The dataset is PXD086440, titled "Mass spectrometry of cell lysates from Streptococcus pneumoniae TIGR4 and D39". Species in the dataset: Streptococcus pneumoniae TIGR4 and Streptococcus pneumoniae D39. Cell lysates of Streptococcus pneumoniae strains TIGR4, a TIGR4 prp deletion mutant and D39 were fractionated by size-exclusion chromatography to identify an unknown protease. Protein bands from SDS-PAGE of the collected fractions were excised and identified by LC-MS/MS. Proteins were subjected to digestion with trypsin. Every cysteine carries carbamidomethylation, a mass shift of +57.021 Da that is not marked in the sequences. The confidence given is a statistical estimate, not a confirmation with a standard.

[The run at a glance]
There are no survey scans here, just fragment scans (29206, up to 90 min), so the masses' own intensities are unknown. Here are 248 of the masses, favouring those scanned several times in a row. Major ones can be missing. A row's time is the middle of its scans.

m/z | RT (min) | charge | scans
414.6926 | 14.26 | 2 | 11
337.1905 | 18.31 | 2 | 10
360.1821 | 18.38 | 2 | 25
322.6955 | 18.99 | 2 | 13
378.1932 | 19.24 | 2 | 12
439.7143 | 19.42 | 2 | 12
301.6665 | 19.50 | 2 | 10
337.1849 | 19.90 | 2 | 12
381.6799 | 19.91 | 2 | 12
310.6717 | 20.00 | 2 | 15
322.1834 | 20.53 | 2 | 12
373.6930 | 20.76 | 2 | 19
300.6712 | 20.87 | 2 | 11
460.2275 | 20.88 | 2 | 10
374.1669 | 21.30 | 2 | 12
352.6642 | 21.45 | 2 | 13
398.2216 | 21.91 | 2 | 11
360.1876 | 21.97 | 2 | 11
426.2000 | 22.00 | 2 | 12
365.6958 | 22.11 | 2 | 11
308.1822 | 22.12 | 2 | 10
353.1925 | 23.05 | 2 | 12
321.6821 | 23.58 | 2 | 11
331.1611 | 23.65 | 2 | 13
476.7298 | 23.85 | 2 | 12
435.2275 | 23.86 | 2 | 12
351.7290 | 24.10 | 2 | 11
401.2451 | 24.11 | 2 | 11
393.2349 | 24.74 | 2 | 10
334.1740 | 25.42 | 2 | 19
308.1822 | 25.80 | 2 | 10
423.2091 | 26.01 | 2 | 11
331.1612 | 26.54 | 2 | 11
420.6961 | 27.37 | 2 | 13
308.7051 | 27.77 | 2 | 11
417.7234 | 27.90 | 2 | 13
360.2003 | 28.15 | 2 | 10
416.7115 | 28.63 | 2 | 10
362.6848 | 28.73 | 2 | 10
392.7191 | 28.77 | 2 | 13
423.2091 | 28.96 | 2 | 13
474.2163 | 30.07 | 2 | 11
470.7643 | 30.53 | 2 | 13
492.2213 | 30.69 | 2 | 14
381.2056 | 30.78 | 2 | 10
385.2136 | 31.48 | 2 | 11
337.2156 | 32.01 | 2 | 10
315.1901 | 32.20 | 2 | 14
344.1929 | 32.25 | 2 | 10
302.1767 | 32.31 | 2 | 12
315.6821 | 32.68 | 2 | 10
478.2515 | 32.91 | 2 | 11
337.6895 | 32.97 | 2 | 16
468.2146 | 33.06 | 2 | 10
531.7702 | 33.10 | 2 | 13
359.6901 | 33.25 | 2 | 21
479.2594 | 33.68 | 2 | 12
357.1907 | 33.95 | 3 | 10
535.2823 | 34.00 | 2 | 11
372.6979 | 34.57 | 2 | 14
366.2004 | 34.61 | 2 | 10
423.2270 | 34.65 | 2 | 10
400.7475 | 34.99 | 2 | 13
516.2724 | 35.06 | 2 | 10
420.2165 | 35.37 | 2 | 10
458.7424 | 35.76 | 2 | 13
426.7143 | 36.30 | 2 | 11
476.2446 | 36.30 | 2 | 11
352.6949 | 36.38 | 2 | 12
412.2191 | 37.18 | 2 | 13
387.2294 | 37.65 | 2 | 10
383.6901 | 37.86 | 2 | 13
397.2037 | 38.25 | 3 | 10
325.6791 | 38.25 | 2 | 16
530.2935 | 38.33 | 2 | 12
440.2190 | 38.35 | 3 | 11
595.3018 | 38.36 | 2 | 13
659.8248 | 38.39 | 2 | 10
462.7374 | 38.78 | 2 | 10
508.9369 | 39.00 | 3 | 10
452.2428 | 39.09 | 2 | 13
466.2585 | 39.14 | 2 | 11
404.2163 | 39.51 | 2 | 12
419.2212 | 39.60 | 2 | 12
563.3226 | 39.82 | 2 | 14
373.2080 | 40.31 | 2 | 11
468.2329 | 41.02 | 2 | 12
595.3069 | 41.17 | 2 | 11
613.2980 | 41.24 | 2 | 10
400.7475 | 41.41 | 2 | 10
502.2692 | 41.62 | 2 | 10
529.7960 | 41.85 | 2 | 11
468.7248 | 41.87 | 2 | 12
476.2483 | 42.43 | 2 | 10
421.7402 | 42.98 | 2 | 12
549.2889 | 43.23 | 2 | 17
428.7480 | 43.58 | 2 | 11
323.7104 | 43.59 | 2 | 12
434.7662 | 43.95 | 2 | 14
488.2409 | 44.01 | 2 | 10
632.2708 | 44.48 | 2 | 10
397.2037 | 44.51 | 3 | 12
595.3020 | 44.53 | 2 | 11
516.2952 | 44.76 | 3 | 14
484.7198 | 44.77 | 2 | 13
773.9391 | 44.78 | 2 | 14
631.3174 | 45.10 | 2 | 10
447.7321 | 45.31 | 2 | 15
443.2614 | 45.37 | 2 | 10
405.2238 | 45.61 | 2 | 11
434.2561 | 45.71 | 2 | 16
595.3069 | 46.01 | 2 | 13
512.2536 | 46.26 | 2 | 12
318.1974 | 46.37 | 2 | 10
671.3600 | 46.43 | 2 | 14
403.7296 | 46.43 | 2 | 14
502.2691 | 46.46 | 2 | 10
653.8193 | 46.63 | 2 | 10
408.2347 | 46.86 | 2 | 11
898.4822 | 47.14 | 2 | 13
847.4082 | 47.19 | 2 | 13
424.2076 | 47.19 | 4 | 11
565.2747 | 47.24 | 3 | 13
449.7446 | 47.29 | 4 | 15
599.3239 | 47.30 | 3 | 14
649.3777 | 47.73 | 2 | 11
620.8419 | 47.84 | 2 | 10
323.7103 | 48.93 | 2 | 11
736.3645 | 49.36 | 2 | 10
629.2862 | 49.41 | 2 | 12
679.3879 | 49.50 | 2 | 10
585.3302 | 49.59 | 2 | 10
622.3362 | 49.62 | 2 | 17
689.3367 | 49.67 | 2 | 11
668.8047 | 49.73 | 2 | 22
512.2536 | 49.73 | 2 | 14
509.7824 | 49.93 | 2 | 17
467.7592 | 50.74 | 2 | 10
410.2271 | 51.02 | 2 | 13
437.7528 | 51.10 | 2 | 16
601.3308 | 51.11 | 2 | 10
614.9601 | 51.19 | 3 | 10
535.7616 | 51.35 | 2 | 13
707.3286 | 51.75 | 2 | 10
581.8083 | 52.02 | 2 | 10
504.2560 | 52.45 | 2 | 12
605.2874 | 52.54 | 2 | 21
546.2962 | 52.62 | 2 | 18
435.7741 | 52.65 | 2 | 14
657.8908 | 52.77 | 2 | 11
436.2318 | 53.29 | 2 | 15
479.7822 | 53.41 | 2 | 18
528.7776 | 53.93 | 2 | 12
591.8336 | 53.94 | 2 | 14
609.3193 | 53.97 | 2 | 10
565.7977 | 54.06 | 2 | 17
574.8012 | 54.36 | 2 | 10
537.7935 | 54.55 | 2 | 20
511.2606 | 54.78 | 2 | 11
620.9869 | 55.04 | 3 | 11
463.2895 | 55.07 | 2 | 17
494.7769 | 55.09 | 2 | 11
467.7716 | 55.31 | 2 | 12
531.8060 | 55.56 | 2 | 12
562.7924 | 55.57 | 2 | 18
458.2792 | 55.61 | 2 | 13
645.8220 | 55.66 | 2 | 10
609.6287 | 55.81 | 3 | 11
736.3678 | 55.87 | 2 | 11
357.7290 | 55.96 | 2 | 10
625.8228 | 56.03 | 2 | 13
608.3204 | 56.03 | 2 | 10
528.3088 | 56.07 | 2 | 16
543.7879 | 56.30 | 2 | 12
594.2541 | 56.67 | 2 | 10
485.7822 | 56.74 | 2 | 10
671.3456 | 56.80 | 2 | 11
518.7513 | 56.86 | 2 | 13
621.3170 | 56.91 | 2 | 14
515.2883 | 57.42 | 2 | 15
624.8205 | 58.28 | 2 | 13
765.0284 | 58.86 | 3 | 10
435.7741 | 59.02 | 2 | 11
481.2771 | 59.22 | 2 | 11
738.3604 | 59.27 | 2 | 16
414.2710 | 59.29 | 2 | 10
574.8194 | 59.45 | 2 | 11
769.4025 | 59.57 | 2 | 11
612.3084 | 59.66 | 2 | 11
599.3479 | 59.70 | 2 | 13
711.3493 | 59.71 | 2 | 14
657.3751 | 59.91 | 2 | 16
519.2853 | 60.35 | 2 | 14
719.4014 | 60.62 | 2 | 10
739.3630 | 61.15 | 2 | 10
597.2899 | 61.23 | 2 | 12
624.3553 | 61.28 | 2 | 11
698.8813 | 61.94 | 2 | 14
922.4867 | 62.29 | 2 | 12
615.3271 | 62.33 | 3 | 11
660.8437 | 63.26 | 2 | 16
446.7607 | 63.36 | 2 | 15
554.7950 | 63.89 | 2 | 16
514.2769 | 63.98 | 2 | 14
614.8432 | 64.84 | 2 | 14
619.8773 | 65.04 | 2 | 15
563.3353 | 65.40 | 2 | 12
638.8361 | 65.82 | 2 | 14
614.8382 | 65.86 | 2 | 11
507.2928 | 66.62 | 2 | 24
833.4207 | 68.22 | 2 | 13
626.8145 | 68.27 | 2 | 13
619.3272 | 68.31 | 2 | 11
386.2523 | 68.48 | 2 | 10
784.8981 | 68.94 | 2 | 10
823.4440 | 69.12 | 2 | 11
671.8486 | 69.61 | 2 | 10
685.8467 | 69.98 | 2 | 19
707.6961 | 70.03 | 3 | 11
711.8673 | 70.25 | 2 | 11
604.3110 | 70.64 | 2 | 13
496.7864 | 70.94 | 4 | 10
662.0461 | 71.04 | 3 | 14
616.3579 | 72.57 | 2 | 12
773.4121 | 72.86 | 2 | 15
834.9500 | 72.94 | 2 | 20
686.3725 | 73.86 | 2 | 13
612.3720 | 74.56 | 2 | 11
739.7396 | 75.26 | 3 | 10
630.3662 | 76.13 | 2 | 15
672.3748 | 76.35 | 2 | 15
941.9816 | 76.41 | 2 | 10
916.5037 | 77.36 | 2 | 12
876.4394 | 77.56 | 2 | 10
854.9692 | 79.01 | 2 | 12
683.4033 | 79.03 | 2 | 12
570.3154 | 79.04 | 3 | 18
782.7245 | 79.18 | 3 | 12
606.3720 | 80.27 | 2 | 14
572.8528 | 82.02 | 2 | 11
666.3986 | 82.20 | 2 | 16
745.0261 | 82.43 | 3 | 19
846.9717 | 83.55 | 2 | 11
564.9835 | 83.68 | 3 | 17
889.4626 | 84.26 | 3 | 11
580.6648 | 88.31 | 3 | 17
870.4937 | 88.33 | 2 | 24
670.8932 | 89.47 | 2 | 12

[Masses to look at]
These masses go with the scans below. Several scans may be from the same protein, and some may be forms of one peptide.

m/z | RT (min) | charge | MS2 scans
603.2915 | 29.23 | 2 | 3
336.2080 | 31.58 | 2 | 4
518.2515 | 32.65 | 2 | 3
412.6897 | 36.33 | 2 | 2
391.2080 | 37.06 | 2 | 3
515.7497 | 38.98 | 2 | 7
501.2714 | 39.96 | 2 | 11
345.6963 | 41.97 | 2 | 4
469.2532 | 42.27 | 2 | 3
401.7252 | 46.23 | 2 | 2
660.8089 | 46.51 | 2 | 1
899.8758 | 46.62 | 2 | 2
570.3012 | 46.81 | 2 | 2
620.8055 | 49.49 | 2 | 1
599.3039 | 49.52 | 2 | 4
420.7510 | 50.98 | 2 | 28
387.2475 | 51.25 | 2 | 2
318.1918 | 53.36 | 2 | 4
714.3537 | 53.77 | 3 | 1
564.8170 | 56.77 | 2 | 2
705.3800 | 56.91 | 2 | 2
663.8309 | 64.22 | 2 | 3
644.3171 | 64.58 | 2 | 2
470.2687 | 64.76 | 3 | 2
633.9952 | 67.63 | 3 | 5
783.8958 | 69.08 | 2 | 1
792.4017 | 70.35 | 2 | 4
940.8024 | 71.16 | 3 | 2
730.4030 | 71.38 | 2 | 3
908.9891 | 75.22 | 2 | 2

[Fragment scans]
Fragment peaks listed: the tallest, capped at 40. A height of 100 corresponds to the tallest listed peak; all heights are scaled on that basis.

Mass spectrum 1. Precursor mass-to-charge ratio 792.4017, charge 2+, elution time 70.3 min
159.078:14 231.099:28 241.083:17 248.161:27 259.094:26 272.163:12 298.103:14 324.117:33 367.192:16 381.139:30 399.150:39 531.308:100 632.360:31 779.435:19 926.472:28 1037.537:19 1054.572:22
Fragment ions: {"y2": 248.161, "y5": 531.308, "y6": 632.360, "y7": 779.435, "y9": 1054.572, "b2": 259.094, "y9-NH3": 1037.537, "b2-H2O": 241.083, "b4-H2O": 399.150, "a2": 231.099, "int(TG)": 159.078, "int(TGI)": 272.163}
Interpretation: EETGIQFFTPSVTK
How sure: fairly high, 90%

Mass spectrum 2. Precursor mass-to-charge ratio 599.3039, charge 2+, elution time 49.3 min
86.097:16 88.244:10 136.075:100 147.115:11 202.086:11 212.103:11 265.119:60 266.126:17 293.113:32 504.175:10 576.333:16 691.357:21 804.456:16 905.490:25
Fragment ions: {"y1": 147.115, "y5": 576.333, "y6": 691.357, "y7": 804.456, "y8": 905.490, "b2": 293.113, "a2": 265.119, "immonium L/I": 86.097, "immonium Y": 136.075}
Interpretation: YETLDSTQIK
How sure: high, 99%

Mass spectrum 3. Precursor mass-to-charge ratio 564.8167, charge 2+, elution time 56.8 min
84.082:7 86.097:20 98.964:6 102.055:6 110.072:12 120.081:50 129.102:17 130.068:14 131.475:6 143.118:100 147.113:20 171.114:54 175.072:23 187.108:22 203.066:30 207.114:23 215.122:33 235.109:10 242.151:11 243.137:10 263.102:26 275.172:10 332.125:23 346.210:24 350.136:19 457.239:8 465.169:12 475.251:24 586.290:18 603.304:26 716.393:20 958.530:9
Fragment ions: {"y1": 147.113, "y3": 275.172, "y4": 346.210, "y5": 475.251, "y6": 603.304, "y7": 716.393, "y9": 958.530, "b2": 171.114, "y1-H2O": 129.102, "y5-H2O": 457.239, "y6-NH3": 586.290, "a2": 143.118, "int(LQ)": 242.151, "immonium K-NH3": 84.082, "immonium L/I": 86.097, "immonium E": 102.055}
Interpretation: AVELLQEAGAK
How sure: high, 99%

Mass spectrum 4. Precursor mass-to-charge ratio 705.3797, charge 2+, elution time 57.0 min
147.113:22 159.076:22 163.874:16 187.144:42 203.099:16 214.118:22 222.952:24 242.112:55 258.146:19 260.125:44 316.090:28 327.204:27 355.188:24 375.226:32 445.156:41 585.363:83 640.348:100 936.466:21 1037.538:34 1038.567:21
Fragment ions: {"y1": 147.113, "y3": 375.226, "y5": 585.363, "y9": 1037.538, "b2": 159.076, "b3": 260.125, "y2-H2O": 258.146, "b3-H2O": 242.112}
Interpretation: TGTITTSYPIVEK
How sure: high, 99%

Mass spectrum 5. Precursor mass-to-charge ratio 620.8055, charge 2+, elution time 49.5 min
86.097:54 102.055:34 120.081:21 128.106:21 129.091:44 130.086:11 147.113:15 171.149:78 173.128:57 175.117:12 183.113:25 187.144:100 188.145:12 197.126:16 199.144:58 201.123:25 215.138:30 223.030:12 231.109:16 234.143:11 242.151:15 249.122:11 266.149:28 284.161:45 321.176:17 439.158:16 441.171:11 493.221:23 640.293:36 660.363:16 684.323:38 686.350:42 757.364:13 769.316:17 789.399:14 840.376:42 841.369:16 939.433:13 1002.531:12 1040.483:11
Fragment ions: {"y1": 147.113, "y2": 234.143, "y3": 321.176, "y5": 493.221, "y6": 640.293, "y8": 840.376, "y9": 939.433, "y10": 1040.483, "b2": 201.123, "y1-NH3": 130.086, "b2-H2O": 183.113, "b3-H2O": 284.161, "a2": 173.128, "immonium E": 102.055, "immonium F": 120.081}
Interpretation: VTTVAEFGDSSK
How sure: high, 99%

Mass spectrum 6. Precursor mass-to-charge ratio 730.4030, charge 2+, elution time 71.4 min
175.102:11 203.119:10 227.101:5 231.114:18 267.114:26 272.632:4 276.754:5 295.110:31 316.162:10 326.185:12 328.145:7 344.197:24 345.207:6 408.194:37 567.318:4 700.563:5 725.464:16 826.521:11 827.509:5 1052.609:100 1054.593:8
Fragment ions: {"y7": 725.464, "y10": 1052.609, "b2": 295.110, "b3": 408.194, "b2-CH4SO": 231.114, "b3-CH4SO": 344.197, "a2": 267.114, "int(PE)": 227.101}
Interpretation: M(ox)FLPETPAVIVAR
How sure: fairly high, 90%

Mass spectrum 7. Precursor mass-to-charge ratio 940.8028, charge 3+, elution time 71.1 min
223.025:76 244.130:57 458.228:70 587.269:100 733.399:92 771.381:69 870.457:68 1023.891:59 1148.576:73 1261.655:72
Fragment ions: {"y7": 733.399, "y8": 870.457, "b4": 458.228, "b5": 587.269, "b7": 771.381}
Interpretation: VDDKEIASSTDLQSALYNHSIGDTIK
How sure: low, 60%

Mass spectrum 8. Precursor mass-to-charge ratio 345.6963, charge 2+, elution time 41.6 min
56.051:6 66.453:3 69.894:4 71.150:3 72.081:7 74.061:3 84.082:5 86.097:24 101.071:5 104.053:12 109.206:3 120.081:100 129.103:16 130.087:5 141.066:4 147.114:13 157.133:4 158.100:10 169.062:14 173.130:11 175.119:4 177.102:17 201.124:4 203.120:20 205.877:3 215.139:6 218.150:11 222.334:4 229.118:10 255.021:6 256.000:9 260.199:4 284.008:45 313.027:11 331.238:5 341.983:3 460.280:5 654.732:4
Fragment ions: none made
Interpretation: not identified

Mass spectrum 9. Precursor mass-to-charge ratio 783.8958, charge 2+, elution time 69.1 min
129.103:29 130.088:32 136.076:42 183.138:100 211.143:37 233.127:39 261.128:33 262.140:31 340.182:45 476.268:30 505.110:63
Fragment ions: {"y2": 262.140, "y1-H2O": 129.103, "y1-NH3": 130.088}
Interpretation: KSGKFLADM(ox)PDVDK
How sure: low, 45%

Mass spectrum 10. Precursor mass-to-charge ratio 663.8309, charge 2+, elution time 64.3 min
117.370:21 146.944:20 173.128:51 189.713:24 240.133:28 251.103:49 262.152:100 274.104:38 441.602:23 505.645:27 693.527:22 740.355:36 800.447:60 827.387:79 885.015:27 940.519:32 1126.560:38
Fragment ions: {"y2": 262.152, "y6": 740.355, "y7": 827.387, "b3-H2O": 240.133, "a2": 173.128, "int(SY)": 251.103, "int(SGE)": 274.104}
Interpretation: LSGELSSYLDSR
How sure: fairly high, 90%

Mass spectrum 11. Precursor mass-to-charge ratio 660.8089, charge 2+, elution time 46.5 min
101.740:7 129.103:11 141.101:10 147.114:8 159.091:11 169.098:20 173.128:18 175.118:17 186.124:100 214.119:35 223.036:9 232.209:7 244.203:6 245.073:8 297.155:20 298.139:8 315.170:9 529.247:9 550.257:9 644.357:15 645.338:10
Fragment ions: none made
Interpretation: unidentified

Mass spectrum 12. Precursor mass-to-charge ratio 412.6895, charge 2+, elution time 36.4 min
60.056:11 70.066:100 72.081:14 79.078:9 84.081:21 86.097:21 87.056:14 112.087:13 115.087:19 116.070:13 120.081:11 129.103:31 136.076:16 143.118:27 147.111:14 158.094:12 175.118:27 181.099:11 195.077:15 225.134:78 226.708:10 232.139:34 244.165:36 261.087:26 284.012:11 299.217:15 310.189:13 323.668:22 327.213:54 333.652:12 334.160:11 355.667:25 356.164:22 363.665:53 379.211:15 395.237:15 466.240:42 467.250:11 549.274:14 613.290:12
Fragment ions: {"y1": 175.118, "y2": 232.139, "y3": 379.211, "y4": 466.240, "y6 2+": 355.667, "y1-NH3": 158.094, "y5-CH4SO": 549.274, "y6-CH4SO 2+": 323.668, "b2-NH3": 195.077, "a1": 87.056, "immonium P": 70.066, "immonium R-NH3": 112.087, "immonium F": 120.081}
Interpretation: NPM(ox)SFGR
How sure: high, 99%

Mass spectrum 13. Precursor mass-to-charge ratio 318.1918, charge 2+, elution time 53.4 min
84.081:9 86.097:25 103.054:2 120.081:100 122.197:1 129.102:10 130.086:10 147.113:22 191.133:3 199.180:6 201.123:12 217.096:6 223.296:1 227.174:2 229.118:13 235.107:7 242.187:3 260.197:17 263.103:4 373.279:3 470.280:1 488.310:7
Fragment ions: none made
Interpretation: not identified

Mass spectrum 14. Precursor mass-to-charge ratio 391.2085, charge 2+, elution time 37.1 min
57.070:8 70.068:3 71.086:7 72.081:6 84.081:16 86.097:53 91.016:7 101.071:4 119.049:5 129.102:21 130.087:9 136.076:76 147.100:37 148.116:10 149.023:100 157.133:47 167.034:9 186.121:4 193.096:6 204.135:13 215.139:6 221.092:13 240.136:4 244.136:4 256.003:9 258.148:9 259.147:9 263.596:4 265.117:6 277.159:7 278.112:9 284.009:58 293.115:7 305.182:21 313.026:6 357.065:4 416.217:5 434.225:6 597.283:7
Fragment ions: {"y2": 204.135, "y3": 305.182, "y4": 434.225, "y5": 597.283, "y1-H2O": 129.102, "y1-NH3": 130.087, "y4-H2O": 416.217, "a2": 157.133, "immonium K-NH3": 84.081, "immonium L/I": 86.097, "immonium Y": 136.076}
Interpretation: ALYETGK
How sure: high, 98%

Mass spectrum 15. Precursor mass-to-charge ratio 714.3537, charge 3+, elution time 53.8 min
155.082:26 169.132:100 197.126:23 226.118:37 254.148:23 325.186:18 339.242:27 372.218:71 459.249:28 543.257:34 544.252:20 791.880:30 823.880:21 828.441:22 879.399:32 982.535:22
Fragment ions: {"y3": 372.218, "y4": 459.249, "y8": 828.441, "y15 2+": 823.880, "y10-CH4SO": 982.535, "y15-CH4SO 2+": 791.880, "y16-NH3 2+": 879.399, "int(GPV)": 254.148, "int(PVQ)": 325.186}
Interpretation: LGPVQYEGNHAM(ox)LGAQSPQK
How sure: low, 60%

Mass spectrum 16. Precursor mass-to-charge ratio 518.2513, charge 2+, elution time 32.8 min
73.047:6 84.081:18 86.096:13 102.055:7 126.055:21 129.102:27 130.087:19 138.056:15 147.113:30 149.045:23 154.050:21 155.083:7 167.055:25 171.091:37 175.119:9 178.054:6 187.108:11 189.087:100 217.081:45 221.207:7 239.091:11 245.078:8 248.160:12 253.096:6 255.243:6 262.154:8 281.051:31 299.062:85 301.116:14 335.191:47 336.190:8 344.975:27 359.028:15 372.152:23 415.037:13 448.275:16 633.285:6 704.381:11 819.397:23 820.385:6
Fragment ions: {"y1": 147.113, "y2": 248.160, "y3": 335.191, "y4": 448.275, "b2": 217.081, "y1-H2O": 129.102, "y1-NH3": 130.087, "a2": 189.087, "int(DGQA)": 372.152, "immonium K-NH3": 84.081, "immonium L/I": 86.096, "immonium E": 102.055}
Interpretation: SEDGQAISTK
How sure: high, 99%

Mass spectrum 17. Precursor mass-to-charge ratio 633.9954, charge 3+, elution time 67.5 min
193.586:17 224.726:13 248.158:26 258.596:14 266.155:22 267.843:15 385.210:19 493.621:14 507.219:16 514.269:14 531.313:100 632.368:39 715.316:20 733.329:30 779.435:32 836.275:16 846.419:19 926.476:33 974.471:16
Relative to scan 1, the neutral mass is about 316.18 Da heavier. Recurring here: that scan's y2, y5, y6 and y7.
Fragment ions: {"y2": 248.158, "y5": 531.313, "y6": 632.368, "y7": 779.435, "b7": 733.329, "b8": 846.419, "b9": 974.471, "b7-H2O": 715.316, "int(TPSV)": 385.210}
Interpretation: TSKEETGIQFFTPSVTK
How sure: fairly high, 90%

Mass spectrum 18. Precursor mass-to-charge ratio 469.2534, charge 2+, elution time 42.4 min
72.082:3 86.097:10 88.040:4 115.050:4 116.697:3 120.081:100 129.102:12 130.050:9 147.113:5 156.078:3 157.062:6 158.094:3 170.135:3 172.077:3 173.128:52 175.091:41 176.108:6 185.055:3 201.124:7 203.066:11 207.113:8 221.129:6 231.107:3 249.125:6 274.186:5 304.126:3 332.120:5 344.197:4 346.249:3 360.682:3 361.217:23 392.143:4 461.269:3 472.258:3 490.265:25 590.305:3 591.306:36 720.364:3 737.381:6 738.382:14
Fragment ions: {"y1": 147.113, "y3": 346.249, "y4": 461.269, "y5": 590.305, "y6": 737.381, "b2": 201.124, "y1-H2O": 129.102, "y6-NH3": 720.364, "y6-NH3 2+": 360.682, "a2": 173.128, "int(FED)": 392.143, "immonium L/I": 86.097, "immonium D": 88.040, "immonium F": 120.081}
Interpretation: SLFEDAKK
How sure: high, 99%

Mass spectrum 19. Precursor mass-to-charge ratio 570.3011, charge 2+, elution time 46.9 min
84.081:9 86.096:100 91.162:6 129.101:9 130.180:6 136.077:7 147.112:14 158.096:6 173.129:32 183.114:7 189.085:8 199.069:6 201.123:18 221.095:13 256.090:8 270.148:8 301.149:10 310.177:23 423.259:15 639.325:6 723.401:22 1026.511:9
Fragment ions: {"y1": 147.112, "y2": 310.177, "y3": 423.259, "y7": 723.401, "y10": 1026.511, "b2": 201.123, "y1-H2O": 129.101, "b2-H2O": 183.114, "b3-H2O": 270.148, "a2": 173.129, "int(GSGV)": 301.149, "immonium K-NH3": 84.081, "immonium L/I": 86.096, "immonium Y": 136.077}
Interpretation: ISSEGSGVIYK
How sure: high, 99%

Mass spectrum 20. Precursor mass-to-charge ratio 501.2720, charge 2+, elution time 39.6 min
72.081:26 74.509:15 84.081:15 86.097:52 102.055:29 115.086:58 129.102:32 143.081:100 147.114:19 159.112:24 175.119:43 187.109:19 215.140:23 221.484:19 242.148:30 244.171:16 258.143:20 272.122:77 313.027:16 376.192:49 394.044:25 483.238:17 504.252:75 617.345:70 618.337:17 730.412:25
Fragment ions: {"y1": 175.119, "y3": 376.192, "y4": 504.252, "y5": 617.345, "y6": 730.412, "b2": 143.081, "b3": 272.122, "a2": 115.086, "int(IQ)": 242.148, "immonium L/I": 86.097, "immonium E": 102.055}
Interpretation: AAEIIQSNR
How sure: high, 99%

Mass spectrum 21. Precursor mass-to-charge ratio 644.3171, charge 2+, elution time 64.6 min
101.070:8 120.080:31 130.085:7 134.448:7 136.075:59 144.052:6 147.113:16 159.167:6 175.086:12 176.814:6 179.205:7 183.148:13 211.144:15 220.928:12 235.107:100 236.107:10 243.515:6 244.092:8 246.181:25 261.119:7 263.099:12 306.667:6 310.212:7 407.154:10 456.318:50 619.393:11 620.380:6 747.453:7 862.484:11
Fragment ions: {"y1": 147.113, "y2": 246.181, "y4": 456.318, "y5": 619.393, "y6": 747.453, "y7": 862.484, "b2": 263.099, "y1-NH3": 130.085, "a2": 235.107, "int(PI-CO)": 183.148, "int(PI)": 211.144, "int(DQ)": 244.092, "int(PIV)": 310.212, "int(YDQ)": 407.154, "immonium Q": 101.070, "immonium F": 120.080, "immonium Y": 136.075}
Interpretation: DFYDQYPIVK
How sure: high, 99%

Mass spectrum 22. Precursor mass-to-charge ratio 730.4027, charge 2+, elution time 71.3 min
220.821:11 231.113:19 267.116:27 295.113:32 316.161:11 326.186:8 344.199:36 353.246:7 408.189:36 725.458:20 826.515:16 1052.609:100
Same precursor as scan 6 and at about the same time. Shared peaks include that scan's b2, b3, y7 and y10.
Fragment ions: {"y7": 725.458, "y8": 826.515, "y10": 1052.609, "b2": 295.113, "b3": 408.189, "b2-CH4SO": 231.113, "b3-CH4SO": 344.199, "a2": 267.116}
Interpretation: M(ox)FLPETPAVIVAR
How sure: fairly high, 90%

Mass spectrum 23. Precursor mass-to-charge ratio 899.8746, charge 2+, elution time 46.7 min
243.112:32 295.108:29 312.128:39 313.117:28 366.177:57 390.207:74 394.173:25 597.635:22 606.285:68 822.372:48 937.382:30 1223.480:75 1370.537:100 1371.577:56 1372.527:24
Fragment ions: {"y3": 390.207, "y5": 606.285, "y7": 822.372, "y8": 937.382, "y11": 1223.480, "y12": 1370.537, "b2": 243.112, "b3-H2O": 312.128, "b3-NH3": 313.117}
Interpretation: QNSVFGNDDTDTDSQR
How sure: fairly high, 90%

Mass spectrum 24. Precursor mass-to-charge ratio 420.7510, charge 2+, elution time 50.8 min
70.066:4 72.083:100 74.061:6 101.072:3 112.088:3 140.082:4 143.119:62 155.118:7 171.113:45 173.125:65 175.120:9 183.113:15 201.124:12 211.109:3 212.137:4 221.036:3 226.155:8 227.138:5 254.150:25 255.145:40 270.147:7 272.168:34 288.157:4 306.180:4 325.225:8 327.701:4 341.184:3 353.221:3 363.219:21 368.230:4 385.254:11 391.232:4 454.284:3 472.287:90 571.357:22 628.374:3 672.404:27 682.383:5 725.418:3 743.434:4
Fragment ions: {"y1": 175.120, "y3": 385.254, "y3-NH3": 368.230, "b2-NH3": 211.109, "immonium P": 70.066, "immonium V": 72.083, "immonium R-NH3": 112.088}
Interpretation: NIVEPLR
How sure: medium, 65%

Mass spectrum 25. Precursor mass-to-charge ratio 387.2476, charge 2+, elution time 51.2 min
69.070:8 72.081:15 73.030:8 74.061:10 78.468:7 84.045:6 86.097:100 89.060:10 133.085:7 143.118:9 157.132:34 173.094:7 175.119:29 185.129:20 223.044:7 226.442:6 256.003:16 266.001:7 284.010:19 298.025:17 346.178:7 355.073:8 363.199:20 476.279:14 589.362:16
Fragment ions: {"y1": 175.119, "y3": 363.199, "y4": 476.279, "y5": 589.362, "b2": 185.129, "y3-NH3": 346.178, "a2": 157.132, "immonium T": 74.061, "immonium L/I": 86.097}
Interpretation: IAILTSR
How sure: fairly high, 95%

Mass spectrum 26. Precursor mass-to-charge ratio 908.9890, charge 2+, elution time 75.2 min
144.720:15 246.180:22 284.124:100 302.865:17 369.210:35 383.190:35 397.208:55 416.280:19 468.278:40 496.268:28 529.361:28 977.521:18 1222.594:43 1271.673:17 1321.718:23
Fragment ions: {"y2": 246.180, "y4": 416.280, "y5": 529.361, "y12": 1222.594, "y13": 1321.718, "b4": 383.190, "b5": 496.268, "a5": 468.278}
Interpretation: VPGEIVGADTFSDIAVVK
How sure: fairly high, 90%

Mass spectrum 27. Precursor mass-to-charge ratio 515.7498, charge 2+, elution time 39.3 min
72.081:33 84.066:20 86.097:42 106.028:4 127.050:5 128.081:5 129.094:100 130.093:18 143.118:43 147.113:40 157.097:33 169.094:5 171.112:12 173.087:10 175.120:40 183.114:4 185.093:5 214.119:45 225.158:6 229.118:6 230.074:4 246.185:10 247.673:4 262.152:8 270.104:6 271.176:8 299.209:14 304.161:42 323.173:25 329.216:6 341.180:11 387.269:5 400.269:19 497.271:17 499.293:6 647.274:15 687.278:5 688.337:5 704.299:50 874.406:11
Fragment ions: {"y1": 175.120, "y2": 304.161, "y6": 647.274, "y7": 704.299, "y9": 874.406, "b2": 157.097, "b3": 214.119, "y7-NH3": 687.278, "int(GL-CO)": 143.118, "int(GL)": 171.112, "immonium V": 72.081, "immonium L/I": 86.097}
Interpretation: GVGLGGGNDER
How sure: high, 99%

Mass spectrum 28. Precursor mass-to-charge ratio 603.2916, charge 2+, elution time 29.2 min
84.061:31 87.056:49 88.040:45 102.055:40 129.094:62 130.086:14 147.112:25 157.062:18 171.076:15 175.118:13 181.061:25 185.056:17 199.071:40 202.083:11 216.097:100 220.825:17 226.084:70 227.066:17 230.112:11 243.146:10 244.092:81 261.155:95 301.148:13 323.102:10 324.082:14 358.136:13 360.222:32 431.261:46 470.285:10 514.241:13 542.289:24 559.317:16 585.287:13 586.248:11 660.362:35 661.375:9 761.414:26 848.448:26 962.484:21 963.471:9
Fragment ions: {"y1": 147.112, "y2": 261.155, "y3": 360.222, "y4": 431.261, "y5": 559.317, "y6": 660.362, "y7": 761.414, "y8": 848.448, "y9": 962.484, "b2": 244.092, "b3": 358.136, "y1-NH3": 130.086, "y2-H2O": 243.146, "y5-NH3": 542.289, "b2-H2O": 226.084, "b2-NH3": 227.066, "a1": 87.056, "a2": 216.097, "int(NS)": 202.083, "int(TQ)": 230.112, "int(TQA)": 301.148, "immonium E": 102.055}
Interpretation: NENSTTQAVNK
How sure: high, 99%

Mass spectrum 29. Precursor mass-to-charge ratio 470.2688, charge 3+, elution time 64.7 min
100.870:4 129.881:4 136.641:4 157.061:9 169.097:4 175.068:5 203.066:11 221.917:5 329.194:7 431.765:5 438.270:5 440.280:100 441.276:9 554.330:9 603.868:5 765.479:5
Fragment ions: {"y3": 329.194, "y8 2+": 440.280, "y10 2+": 554.330, "y11 2+": 603.868, "b2": 203.066, "y7-NH3": 765.479, "y8-NH3 2+": 431.765, "a2": 175.068, "int(PA)": 169.097}
Interpretation: SDVLDPALLRPGR
How sure: fairly high, 90%

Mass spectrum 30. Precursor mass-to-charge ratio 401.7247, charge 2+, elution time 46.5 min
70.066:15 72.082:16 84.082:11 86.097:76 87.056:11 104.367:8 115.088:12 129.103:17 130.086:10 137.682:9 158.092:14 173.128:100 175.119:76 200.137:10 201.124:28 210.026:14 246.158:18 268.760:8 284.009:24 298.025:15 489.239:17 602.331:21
Fragment ions: {"y1": 175.119, "y2": 246.158, "y4": 489.239, "y5": 602.331, "b2": 201.124, "y1-NH3": 158.092, "a2": 173.128, "immonium L/I": 86.097, "immonium N": 87.056}
Interpretation: SLLNEAR
How sure: fairly high, 95%

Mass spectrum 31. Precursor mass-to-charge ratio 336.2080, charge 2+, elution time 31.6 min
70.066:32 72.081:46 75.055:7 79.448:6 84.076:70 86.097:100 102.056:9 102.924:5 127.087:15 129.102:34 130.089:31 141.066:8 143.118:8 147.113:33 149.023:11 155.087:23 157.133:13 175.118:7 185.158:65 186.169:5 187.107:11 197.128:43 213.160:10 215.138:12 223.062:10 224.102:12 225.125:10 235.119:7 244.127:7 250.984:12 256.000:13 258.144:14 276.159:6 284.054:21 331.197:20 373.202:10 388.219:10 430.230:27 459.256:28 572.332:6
Fragment ions: {"y1": 147.113, "y3": 331.197, "y4": 388.219, "y5": 459.256, "b2": 213.160, "y1-H2O": 129.102, "immonium P": 70.066, "immonium V": 72.081, "immonium L/I": 86.097}
Interpretation: VIAGPSK
How sure: high, 98%

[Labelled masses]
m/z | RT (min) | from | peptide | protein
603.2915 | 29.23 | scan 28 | NENSTTQAVNK | Serine protease (A0A0H2ZQD7)
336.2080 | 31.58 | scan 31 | VIAGPSK | ftsH
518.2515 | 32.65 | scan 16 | SEDGQAISTK | Serine protease (A0A0H2ZQD7)
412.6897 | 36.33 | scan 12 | NPM(ox)SFGR | ftsH
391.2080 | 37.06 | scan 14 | ALYETGK | ftsH
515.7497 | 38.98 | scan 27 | GVGLGGGNDER | ftsH
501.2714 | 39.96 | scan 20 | AAEIIQSNR | ftsH
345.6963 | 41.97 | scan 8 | no label | -
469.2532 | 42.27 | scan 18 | SLFEDAKK | ftsH
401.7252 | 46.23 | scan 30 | SLLNEAR | ftsH
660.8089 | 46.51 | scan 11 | no label | -
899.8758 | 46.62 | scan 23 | QNSVFGNDDTDTDSQR | Serine protease (A0A0H2ZQD7)
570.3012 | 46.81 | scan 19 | ISSEGSGVIYK | Serine protease (A0A0H2ZQD7)
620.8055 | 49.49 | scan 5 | VTTVAEFGDSSK | Serine protease (A0A0H2ZQD7)
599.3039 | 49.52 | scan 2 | YETLDSTQIK | ftsH
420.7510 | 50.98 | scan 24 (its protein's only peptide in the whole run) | NIVEPLR (uncertain) | Prophage LambdaSa2, site-specific recombinase phage integrase family protein (A0A4J1Y882), if the peptide is right (rests on one peptide)
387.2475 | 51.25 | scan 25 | IAILTSR | hprK
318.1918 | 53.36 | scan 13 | no label | -
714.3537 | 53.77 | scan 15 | LGPVQYEGNHAM(ox)LGAQSPQK (uncertain) | ftsH, if the peptide is right
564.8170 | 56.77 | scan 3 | AVELLQEAGAK | fabD
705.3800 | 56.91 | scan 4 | TGTITTSYPIVEK | Cd(2+)-exporting ATPase (A0A0H2ZRH7)
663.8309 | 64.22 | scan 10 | LSGELSSYLDSR | hprK
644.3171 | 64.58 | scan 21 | DFYDQYPIVK | fabD
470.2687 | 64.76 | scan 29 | SDVLDPALLRPGR | ftsH
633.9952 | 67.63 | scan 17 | TSKEETGIQFFTPSVTK | ftsH
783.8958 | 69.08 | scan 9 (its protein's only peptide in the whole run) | KSGKFLADM(ox)PDVDK (only a guess) | exo-alpha-sialidase (A0A4M3JU36), if the peptide is right (rests on one peptide)
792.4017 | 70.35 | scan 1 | EETGIQFFTPSVTK | ftsH
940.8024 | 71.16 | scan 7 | VDDKEIASSTDLQSALYNHSIGDTIK (uncertain) | Serine protease (A0A0H2ZQD7), if the peptide is right
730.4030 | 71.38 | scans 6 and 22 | M(ox)FLPETPAVIVAR | hprK
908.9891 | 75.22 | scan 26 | VPGEIVGADTFSDIAVVK | Serine protease (A0A0H2ZQD7)

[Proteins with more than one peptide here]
- Scans 1, 2, 12, 14, 17, 18, 20, 27, 29, 30 and 31: 11 peptides of ATP-dependent zinc metalloprotease FtsH (ftsH, O69076). These scans cover residues 78-94, 165-171, 270-277, 296-306, 335-347, 427-433, 581-587, 590-598 and 611-627 of its 652 residues. Scan 15 may belong here too.
- Scans 3 and 21: 2 peptides of Malonyl CoA-acyl carrier protein transacylase (fabD, A0A0H2ZQZ1). These scans cover residues 21-30 and 177-187 of its 306 residues.
- Scans 5, 16, 19, 23, 26 and 28: 6 peptides of Serine protease (SPD_2068, A0A0H2ZQD7). These scans cover residues 57-67, 83-109, 140-157, 163-174 and 212-221 of its 393 residues. Scan 7 may belong here too.
- Scans 6, 10, 22 and 25: 3 peptides of HPr kinase/phosphorylase (hprK, Q04JT7). These scans cover residues 78-90, 107-113 and 119-130 of its 311 residues.